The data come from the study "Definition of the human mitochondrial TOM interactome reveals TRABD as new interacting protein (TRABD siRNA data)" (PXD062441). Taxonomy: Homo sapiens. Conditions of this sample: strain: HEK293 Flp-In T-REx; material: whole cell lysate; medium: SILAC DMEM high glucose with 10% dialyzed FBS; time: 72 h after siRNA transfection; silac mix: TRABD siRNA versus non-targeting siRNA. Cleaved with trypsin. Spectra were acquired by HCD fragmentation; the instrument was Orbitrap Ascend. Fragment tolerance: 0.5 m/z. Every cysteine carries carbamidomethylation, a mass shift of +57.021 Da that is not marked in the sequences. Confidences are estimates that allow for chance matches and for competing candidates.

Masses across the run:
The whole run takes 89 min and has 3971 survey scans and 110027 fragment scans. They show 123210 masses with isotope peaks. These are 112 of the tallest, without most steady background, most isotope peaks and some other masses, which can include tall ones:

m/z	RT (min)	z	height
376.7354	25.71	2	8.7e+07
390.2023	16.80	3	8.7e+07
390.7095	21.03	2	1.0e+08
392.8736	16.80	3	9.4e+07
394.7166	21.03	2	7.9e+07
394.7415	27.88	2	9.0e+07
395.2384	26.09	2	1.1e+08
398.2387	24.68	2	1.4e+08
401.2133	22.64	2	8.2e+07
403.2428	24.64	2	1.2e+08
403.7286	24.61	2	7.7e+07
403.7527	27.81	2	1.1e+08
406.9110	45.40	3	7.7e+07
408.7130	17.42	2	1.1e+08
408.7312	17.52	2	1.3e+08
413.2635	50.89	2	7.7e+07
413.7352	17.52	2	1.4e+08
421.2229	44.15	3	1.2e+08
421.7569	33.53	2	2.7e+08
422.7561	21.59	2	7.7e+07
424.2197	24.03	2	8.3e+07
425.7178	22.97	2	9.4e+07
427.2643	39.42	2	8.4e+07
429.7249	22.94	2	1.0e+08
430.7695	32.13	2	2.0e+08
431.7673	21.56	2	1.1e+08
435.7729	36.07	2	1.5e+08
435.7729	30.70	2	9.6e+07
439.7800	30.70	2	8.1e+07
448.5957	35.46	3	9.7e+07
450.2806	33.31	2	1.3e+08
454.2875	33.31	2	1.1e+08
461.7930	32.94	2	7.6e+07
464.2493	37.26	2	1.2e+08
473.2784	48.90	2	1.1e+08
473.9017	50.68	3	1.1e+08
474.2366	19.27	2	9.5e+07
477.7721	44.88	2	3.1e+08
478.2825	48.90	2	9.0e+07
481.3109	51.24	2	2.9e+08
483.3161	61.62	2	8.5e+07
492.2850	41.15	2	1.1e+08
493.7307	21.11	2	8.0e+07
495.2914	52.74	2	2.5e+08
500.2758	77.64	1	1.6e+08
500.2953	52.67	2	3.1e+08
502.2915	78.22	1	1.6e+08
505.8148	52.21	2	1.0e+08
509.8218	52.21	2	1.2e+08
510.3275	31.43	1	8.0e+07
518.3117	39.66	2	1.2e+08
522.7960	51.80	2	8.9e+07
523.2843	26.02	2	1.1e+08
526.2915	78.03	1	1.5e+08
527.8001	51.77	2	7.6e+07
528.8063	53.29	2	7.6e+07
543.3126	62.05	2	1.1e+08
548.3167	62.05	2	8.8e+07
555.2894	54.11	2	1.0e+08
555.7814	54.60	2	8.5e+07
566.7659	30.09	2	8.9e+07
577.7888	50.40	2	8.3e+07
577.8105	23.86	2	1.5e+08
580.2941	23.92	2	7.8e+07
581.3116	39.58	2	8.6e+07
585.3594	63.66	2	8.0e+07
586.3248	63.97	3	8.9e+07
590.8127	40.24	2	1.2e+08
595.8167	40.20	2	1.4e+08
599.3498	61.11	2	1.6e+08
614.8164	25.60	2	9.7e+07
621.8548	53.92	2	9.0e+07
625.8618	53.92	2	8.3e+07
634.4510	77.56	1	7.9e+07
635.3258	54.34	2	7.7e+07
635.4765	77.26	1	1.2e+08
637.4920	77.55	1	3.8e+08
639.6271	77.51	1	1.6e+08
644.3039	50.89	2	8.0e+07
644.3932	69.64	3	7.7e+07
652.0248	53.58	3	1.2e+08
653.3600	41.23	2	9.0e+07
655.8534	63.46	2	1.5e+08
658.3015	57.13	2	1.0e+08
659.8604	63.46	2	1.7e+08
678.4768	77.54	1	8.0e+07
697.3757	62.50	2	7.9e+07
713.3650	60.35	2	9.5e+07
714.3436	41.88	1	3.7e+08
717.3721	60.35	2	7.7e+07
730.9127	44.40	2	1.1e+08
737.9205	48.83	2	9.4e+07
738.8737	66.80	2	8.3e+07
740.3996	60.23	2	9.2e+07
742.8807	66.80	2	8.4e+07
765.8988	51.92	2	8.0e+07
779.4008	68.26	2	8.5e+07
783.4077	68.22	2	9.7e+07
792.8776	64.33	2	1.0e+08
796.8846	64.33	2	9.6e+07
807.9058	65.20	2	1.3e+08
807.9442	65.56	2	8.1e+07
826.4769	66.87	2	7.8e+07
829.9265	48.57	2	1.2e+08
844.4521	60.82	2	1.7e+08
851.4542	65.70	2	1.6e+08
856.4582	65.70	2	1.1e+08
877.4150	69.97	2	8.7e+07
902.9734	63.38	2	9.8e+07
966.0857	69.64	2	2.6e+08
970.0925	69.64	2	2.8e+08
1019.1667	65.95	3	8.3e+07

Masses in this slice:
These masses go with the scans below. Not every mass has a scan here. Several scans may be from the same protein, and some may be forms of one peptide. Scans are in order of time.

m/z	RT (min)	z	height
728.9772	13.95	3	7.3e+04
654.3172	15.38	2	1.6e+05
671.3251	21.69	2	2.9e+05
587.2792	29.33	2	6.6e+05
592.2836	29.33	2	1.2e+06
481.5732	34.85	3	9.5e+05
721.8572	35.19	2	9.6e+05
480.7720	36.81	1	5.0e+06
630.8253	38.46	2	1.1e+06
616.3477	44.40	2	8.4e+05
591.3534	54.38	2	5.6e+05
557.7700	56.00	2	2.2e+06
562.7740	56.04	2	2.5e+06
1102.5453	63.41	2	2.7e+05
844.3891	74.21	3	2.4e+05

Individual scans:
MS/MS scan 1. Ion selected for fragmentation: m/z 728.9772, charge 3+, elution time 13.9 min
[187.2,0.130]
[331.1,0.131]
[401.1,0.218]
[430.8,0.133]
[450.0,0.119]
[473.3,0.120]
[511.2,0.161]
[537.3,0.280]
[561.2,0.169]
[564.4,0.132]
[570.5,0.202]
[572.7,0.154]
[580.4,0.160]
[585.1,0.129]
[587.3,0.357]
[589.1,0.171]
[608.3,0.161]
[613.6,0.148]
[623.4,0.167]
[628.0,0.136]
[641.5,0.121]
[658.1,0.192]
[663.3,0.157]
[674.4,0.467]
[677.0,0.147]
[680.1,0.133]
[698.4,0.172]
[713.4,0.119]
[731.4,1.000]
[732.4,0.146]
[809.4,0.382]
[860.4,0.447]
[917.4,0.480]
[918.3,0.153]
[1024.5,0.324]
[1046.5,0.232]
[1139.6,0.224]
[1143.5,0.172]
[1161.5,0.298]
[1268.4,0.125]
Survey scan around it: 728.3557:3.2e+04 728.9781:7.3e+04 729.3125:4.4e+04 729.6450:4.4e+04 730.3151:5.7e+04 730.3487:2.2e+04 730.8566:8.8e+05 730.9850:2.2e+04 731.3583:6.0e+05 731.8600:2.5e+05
Proposed peptide: K(+8.01)GDVEGSQSQDEGEGSGESER(+10.01)
Probability: 99%
Source protein: Structural maintenance of chromosomes protein 3 (SMC3, Q9UQE7)
Fragment annotation: y(7) (731.4), y(9) (917.4), y(6) (674.4), y(8) (860.4), b(8) (809.4), y(5) (587.3), b(10) (1024.5), y(11) (1161.5), b(5) (537.3), y(10) (1046.5), b(11) (1139.6), y(3) (401.1), b(11)^2 (570.5), y(11)-H2O (1143.5), b(11)-H2O^2 (561.2), b(13)^2 or b(7)-H2O (663.3), y(11)-NH3^2 or y(11)-H2O^2 (572.7), y(9) 13C (918.3), y(7) 13C (732.4), y(8)^2 (430.8), y(7)-H2O (713.4)

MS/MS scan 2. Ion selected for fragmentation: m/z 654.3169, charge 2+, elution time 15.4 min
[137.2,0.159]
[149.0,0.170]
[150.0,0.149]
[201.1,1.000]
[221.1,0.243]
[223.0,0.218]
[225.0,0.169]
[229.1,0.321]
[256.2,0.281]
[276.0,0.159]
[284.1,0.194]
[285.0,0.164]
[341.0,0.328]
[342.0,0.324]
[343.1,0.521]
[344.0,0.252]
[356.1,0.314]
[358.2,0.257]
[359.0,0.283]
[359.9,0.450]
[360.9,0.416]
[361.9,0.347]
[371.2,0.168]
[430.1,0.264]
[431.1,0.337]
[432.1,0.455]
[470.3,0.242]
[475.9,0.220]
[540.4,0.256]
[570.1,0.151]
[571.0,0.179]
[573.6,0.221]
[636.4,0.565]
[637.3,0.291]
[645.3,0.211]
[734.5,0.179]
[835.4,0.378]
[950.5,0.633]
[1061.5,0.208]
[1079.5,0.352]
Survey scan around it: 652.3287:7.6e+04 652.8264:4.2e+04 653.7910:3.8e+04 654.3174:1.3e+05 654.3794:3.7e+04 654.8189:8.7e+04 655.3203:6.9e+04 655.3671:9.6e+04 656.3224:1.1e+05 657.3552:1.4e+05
Proposed peptide: DLEDTEANK(+8.01)EK(+8.01)
Probability: 99%
Source protein: Structural maintenance of chromosomes protein 3 (SMC3, Q9UQE7)
Fragment annotation: a(2) (201.1), y(8) (950.5), y(7) (835.4), y(9) (1079.5), b(2) (229.1), b(3) (358.2), y(9)^2 (540.4), y(8)^2 (475.9), prec-H2O^2 (645.3), y(9)-H2O (1061.5), y(2) (284.1), y(6) (734.5), y(1)-H2O (137.2)

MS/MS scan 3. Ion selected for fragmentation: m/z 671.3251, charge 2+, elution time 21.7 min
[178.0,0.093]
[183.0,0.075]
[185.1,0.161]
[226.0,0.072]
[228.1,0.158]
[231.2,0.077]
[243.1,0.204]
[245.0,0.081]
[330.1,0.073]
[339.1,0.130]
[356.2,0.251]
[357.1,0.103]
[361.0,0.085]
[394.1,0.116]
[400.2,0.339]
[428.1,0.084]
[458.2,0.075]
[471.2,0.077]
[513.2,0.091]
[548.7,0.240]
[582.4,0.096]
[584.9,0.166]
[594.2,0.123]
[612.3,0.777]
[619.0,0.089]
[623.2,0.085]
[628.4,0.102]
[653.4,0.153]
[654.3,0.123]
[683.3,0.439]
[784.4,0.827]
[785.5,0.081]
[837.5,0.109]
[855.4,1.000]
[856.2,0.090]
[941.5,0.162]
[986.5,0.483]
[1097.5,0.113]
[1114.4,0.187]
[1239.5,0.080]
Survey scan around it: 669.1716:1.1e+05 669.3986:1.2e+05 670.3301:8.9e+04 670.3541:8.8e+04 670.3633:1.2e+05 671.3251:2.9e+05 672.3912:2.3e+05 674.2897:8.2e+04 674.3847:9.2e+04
Proposed peptide: INQMATAPDSQR(+10.01)
Probability: 99%
Source protein: Structural maintenance of chromosomes protein 3 (SMC3, Q9UQE7)
Fragment annotation: y(8) (855.4), y(7) (784.4), y(5) (612.3), y(9) (986.5), y(6) (683.3), y(3) (400.2), b(3) (356.2), y(10)-H2O^2 (548.7), y(10) (1114.4), y(1) (185.1), b(2) (228.1), b(3)-NH3 (339.1), y(5)-H2O (594.2), y(10)-NH3 (1097.5), y(8)-H2O (837.5), y(7) 13C (785.5)

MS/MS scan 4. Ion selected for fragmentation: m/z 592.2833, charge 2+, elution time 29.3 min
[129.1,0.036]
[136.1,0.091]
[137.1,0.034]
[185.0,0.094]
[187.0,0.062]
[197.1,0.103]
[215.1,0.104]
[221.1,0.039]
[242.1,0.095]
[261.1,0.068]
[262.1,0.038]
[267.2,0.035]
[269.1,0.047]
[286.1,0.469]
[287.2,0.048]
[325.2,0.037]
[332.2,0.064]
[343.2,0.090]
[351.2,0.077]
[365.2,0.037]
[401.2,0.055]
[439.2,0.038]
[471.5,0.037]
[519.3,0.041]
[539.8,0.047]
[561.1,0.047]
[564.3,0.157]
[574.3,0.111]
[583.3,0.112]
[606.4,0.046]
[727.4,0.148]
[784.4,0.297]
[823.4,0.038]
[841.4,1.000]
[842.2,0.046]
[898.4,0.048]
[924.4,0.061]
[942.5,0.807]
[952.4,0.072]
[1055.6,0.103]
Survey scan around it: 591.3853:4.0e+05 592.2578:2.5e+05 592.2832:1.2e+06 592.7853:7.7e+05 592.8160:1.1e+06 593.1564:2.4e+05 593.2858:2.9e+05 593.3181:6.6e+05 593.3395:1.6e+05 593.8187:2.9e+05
Proposed peptide: GALTGGYYDTR(+10.01)
Probability: 99%
Source protein: Structural maintenance of chromosomes protein 3 (SMC3, Q9UQE7)
Fragment annotation: y(7) (841.4), y(8) (942.5), y(2) (286.1), y(6) (784.4), y(4) (564.3), y(5) (727.4), prec-H2O^2 (583.3), y(9) (1055.6), b(3) (242.1), y(1) (185.0), immonium Y (136.1), b(4) (343.2), y(8)-H2O (924.4), y(3) (401.2), b(9) (898.4), y(2)-NH3 (269.1), y(7) 13C (842.2), y(9)-H2O^2 (519.3), b(6)-H2O (439.2), y(7)-H2O (823.4), b(4)-H2O (325.2), b(2) (129.1)

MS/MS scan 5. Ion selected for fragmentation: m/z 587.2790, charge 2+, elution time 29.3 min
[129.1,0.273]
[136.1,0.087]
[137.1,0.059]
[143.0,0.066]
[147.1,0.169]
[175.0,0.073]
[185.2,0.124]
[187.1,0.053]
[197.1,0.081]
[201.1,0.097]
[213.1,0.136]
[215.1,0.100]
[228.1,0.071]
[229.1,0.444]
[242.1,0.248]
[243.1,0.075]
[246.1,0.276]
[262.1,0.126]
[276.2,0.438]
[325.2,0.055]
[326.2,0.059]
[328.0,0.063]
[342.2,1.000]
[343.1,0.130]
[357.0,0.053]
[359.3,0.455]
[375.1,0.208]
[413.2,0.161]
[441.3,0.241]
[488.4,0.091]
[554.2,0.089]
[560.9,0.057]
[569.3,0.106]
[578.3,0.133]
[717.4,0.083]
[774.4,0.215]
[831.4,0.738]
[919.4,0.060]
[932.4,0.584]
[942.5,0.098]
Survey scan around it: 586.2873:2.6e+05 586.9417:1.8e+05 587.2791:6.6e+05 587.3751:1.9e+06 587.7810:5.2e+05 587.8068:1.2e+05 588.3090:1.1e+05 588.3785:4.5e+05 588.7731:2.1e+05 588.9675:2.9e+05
Relative to scan 4, this peptide measures about 10.01 Da lighter. The peaks in common include scan 4's b(2) and b(3). Shifted by that mass: that scan's y(1) to 175.0, y(2) to 276.2, y(4) to 554.2, y(5) to 717.4, y(6) to 774.4.
Proposed peptide: GALTGGYYDTR
Probability: 99%
Source protein: Structural maintenance of chromosomes protein 3 (SMC3, Q9UQE7)
Fragment annotation: y(7) (831.4), y(8) (932.4), y(5)^2 (359.3), y(2) (276.2), b(2) (129.1), b(3) (242.1), y(6) (774.4), prec-H2O^2 (578.3), y(4) (554.2), immonium Y (136.1), y(5) (717.4), y(1) (175.0), b(4)-NH3 (326.2), b(4)-H2O (325.2)

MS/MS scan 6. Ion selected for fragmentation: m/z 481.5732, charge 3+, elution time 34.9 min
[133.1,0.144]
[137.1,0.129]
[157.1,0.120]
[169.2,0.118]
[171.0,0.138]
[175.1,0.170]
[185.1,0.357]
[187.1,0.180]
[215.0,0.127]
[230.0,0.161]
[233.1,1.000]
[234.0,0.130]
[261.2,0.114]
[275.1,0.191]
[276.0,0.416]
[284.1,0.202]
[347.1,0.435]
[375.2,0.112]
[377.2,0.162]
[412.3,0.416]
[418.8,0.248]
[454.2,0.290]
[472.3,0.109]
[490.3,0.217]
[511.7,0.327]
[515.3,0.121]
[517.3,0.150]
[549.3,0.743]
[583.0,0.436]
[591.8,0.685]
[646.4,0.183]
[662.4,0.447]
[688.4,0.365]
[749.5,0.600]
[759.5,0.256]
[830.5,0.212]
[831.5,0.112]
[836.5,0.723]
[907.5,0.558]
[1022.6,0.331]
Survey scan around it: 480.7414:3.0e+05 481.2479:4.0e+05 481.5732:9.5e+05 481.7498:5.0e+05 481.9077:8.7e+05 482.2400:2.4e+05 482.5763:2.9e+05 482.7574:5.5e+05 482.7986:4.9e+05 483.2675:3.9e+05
Proposed peptide: FICDASSLHQVR(+10.01)
Probability: 99%
Source protein: Translational activator of cytochrome c oxidase 1 (TACO1, Q9BSH4)
Fragment annotation: a(2) (233.1), y(4) (549.3), y(7) (836.5), y(10)^2 (591.8), y(6) (749.5), y(8) (907.5), y(5) (662.4), y(3) (412.3), y(1) (185.1), y(9) (1022.6), y(9)^2 (511.7), y(8)^2 (454.2), y(7)^2 (418.8), y(2) (284.1), y(4)^2 (275.1), b(2) (261.2), y(6)^2 (375.2)

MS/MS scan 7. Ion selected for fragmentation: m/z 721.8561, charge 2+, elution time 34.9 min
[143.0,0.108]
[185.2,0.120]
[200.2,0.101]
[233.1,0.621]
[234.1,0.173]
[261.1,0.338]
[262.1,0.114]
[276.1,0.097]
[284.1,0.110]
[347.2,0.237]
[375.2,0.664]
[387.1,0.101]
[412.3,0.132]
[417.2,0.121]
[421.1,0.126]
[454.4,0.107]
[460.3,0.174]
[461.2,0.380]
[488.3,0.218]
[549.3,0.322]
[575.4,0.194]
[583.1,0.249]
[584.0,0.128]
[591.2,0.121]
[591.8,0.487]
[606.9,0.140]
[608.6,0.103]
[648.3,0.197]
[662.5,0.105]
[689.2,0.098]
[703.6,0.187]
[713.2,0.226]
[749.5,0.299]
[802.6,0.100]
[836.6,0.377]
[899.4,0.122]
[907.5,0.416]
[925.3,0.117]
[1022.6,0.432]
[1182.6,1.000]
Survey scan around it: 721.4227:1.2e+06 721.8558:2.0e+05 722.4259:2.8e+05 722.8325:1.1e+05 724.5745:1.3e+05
The same neutral mass as scan 6, in a different charge state and at about the same time. The peaks in common include that scan's y(5), y(6), y(6)^2, y(7), y(8), y(8)^2, y(9) and y(10)^2.
Proposed peptide: FICDASSLHQVR(+10.01)
Probability: 99%
Source protein: Translational activator of cytochrome c oxidase 1 (TACO1, Q9BSH4)
Fragment annotation: y(10) (1182.6), y(6)^2 (375.2), a(2) (233.1), y(10)^2 (591.8), y(9) (1022.6), y(8) (907.5), y(7) (836.6), b(2) (261.1), y(4) (549.3), y(6) (749.5), prec-H2O^2 (713.2), y(11)^2 (648.3), y(3) (412.3), b(3) (421.1), y(1) (185.2), y(2) (284.1), y(8)^2 (454.4), y(5) (662.5)

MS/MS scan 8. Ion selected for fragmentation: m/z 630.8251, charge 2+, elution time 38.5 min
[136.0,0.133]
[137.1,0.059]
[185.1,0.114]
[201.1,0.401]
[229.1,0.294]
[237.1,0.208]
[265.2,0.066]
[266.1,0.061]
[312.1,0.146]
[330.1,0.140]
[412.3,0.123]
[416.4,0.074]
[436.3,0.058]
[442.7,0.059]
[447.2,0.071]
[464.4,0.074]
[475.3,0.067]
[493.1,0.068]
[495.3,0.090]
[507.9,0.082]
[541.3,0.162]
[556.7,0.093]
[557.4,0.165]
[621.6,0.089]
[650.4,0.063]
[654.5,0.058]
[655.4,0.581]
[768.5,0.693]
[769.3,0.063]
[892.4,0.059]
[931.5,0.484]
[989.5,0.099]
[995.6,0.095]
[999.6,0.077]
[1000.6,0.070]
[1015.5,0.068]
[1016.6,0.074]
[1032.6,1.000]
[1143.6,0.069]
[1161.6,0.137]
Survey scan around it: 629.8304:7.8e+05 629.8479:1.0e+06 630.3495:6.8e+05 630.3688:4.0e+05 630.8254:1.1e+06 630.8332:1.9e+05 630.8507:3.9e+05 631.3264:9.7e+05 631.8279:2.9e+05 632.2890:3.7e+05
Proposed peptide: VETYLNENLR(+10.01)
Probability: 99%
Source protein: Structural maintenance of chromosomes protein 3 (SMC3, Q9UQE7)
Fragment annotation: y(8) (1032.6), y(6) (768.5), y(5) (655.4), y(7) (931.5), a(2) (201.1), b(2) (229.1), y(4) (541.3), b(3)-H2O (312.1), b(3) (330.1), y(9) (1161.6), immonium Y (136.0), y(3) (412.3), y(1) (185.1), prec-H2O^2 (621.6), y(8)-H2O^2 (507.9), y(9)-H2O (1143.6), y(8)-NH3 (1015.5), b(4)-H2O (475.3)

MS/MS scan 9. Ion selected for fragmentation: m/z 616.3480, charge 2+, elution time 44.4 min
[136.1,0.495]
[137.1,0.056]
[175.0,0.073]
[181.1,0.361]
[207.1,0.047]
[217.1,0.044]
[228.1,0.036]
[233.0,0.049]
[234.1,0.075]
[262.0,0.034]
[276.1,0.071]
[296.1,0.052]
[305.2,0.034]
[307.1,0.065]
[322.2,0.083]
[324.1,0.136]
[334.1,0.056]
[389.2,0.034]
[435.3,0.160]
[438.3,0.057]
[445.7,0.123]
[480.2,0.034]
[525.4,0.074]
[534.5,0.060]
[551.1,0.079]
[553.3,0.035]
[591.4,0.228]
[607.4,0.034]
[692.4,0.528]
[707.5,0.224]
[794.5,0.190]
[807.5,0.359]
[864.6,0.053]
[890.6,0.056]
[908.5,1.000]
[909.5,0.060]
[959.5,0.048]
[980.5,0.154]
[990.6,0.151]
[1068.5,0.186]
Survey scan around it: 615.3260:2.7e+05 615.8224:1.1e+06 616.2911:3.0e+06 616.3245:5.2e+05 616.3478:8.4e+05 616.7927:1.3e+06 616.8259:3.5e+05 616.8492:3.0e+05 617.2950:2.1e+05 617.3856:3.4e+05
Proposed peptide: unknown

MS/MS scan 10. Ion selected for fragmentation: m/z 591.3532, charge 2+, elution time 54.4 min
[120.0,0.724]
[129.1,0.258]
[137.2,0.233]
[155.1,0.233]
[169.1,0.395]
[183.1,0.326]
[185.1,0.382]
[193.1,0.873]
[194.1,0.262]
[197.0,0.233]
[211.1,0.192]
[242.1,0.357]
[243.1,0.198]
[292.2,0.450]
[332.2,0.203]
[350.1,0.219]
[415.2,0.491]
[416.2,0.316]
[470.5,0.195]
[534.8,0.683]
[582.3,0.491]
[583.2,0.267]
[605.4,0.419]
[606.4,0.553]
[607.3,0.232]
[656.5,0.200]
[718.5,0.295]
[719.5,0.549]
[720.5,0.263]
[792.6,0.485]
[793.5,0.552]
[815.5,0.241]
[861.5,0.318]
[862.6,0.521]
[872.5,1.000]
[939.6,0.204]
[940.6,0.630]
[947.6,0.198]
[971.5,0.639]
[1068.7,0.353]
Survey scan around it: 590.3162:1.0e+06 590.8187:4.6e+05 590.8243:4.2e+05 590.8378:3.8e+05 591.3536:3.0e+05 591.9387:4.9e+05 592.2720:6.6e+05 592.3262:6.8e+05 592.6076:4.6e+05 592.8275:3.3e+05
Proposed peptide: LPVSEGVFVVK(+8.01)
Probability: 99%
Source protein: Lysosomal alpha-mannosidase (MAN2B1, O00754)
Fragment annotation: y(8) (872.5), b(2)-H2O (193.1), immonium F (120.0), y(10)^2 (534.8), y(9) (971.5), prec-H2O^2 (582.3), b(3)-H2O (292.2), y(10) (1068.7), a(2) (183.1), y(1) (155.1), y(1)-H2O (137.2), y(6) (656.5), b(2) (211.1)

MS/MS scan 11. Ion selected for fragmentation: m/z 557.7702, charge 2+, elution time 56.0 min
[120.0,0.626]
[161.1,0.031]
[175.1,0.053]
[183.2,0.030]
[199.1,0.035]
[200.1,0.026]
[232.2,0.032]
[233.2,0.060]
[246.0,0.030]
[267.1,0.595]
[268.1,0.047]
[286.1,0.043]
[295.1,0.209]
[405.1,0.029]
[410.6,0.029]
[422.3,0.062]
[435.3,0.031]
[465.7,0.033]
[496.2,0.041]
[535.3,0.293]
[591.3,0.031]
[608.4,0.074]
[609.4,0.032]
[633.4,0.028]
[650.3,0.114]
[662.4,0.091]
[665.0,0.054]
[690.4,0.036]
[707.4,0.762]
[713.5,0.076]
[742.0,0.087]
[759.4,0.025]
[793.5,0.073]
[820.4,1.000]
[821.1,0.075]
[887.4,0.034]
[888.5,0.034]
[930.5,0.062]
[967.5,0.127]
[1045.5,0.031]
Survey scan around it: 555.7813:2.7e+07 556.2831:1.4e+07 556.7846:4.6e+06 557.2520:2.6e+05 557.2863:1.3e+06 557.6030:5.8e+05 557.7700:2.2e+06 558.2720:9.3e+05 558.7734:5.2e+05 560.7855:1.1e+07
Proposed peptide: FFLGDLCSR
Probability: 99%
Source protein: Sterol-4-alpha-carboxylate 3-dehydrogenase, decarboxylating (NSDHL, Q15738)
Fragment annotation: y(7) (820.4), y(6) (707.4), a(2) (267.1), y(4) (535.3), b(2) (295.1), y(8) (967.5), y(5) (650.3), y(3) (422.3), y(1) (175.1), y(3)-NH3 (405.1), y(7)^2 (410.6)

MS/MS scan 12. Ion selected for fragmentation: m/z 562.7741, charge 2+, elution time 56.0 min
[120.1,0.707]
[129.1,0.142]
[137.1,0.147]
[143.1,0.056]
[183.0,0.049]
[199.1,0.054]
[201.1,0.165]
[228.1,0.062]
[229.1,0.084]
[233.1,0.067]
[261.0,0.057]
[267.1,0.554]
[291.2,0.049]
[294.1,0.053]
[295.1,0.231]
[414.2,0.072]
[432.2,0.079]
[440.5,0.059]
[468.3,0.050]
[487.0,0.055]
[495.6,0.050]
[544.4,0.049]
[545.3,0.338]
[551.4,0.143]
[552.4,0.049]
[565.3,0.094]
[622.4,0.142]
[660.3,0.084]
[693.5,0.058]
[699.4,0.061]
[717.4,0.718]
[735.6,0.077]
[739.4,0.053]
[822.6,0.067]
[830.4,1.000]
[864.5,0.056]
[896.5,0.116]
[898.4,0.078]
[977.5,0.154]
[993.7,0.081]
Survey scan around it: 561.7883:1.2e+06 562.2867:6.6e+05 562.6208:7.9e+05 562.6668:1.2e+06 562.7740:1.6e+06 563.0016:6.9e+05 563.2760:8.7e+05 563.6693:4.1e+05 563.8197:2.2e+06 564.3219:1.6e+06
Relative to scan 11, this peptide measures about 10.01 Da heavier. The peaks in common include that scan's b(2). Shifted by that mass: that scan's y(3) to 432.2, y(4) to 545.3, y(5) to 660.3, y(6) to 717.4, y(7) to 830.4.
Proposed peptide: FFLGDLCSR(+10.01)
Probability: 99%
Source protein: Sterol-4-alpha-carboxylate 3-dehydrogenase, decarboxylating (NSDHL, Q15738)
Fragment annotation: y(7) (830.4), y(6) (717.4), a(2) (267.1), y(4) (545.3), b(2) (295.1), y(8) (977.5), y(5) (660.3), y(3) (432.2), y(3)-H2O (414.2), y(6)-H2O (699.4), b(6) (693.5)

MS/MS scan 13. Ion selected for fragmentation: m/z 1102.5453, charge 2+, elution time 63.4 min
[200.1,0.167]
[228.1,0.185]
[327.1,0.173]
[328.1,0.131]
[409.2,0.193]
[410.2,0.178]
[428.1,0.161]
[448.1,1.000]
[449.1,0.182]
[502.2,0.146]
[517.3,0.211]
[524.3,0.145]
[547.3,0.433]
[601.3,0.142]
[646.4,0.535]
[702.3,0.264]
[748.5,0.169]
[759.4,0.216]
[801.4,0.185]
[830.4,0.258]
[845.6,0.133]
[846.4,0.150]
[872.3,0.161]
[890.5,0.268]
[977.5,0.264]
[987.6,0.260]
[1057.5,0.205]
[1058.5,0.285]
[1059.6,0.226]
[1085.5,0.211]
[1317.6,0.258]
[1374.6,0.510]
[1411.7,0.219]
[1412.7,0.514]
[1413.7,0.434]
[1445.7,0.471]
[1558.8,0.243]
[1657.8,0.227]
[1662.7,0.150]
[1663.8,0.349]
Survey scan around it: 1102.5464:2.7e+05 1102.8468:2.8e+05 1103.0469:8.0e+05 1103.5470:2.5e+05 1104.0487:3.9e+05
Proposed peptide: YFHVVIAGPQDSPFEGGTFK(+8.01)
Probability: 99%
Source protein: Ubiquitin-conjugating enzyme E2 N (UBE2N, P61088)
Fragment annotation: b(3) (448.1), y(6) or b(5) (646.4), y(13) (1374.6), y(14) (1445.7), b(4) (547.3), y(8) (890.5), y(9) (977.5), y(12) (1317.6), b(7) (830.4), b(14) or y(15) (1558.8), y(16) (1657.8), b(13) (1411.7), b(6) (759.4), y(5) (517.3), b(3) 13C (449.1)

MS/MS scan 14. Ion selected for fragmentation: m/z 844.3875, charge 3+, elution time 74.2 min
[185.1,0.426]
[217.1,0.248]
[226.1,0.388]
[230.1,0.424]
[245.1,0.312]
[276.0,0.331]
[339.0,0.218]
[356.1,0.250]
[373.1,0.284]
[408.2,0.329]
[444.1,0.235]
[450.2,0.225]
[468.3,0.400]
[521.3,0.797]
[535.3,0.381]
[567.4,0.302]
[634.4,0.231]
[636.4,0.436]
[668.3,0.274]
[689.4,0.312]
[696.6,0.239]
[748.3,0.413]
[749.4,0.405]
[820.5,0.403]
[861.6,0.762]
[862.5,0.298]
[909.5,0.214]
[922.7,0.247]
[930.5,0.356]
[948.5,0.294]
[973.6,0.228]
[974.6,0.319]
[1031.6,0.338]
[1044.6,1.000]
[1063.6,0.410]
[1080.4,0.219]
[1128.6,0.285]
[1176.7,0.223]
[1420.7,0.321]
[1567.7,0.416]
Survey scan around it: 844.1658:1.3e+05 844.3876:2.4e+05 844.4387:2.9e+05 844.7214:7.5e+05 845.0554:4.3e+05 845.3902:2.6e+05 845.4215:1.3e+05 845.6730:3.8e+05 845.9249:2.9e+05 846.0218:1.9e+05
Proposed peptide: CDPAPFYLFDEIDQALDAQHR(+10.01)
Probability: 99%
Source protein: Structural maintenance of chromosomes protein 3 (SMC3, Q9UQE7)
Fragment annotation: y(17)^2 (1044.6), y(4) (521.3), y(5) (636.4), y(1) (185.1), y(13) (1567.7), y(9) (1063.6), y(6) (749.4), y(7) (820.5), y(8)-H2O (930.5), b(2) (276.0), y(12) (1420.7), y(8) (948.5), y(19)^2 (1128.6), b(3) (373.1), b(3)-NH3 (356.1), y(15)^2 (922.7), b(4) (444.1), y(3) (450.2), y(10) (1176.7), y(18)^2 (1080.4)

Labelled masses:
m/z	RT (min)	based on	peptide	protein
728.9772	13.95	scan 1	K(+8.01)GDVEGSQSQDEGEGSGESER(+10.01)	SMC3
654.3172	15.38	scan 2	DLEDTEANK(+8.01)EK(+8.01)	SMC3
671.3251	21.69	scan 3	INQMATAPDSQR(+10.01)	SMC3
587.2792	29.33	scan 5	GALTGGYYDTR	SMC3
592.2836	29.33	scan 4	GALTGGYYDTR(+10.01)	SMC3
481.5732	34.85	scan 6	FICDASSLHQVR(+10.01)	TACO1
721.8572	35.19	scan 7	FICDASSLHQVR(+10.01)	TACO1
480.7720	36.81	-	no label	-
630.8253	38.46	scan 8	VETYLNENLR(+10.01)	SMC3
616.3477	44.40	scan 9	no label	-
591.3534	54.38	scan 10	LPVSEGVFVVK(+8.01)	MAN2B1
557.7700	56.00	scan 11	FFLGDLCSR	NSDHL
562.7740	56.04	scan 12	FFLGDLCSR(+10.01)	NSDHL
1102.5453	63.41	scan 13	YFHVVIAGPQDSPFEGGTFK(+8.01)	UBE2N
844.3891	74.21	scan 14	CDPAPFYLFDEIDQALDAQHR(+10.01)	SMC3

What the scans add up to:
- Scans 1, 2, 3, 4, 5, 8 and 14: 6 peptides of Structural maintenance of chromosomes protein 3 (SMC3, Q9UQE7). These scans cover residues 144-155, 419-429, 662-672, 828-837, 1059-1079 and 1134-1154 of its 1217 residues.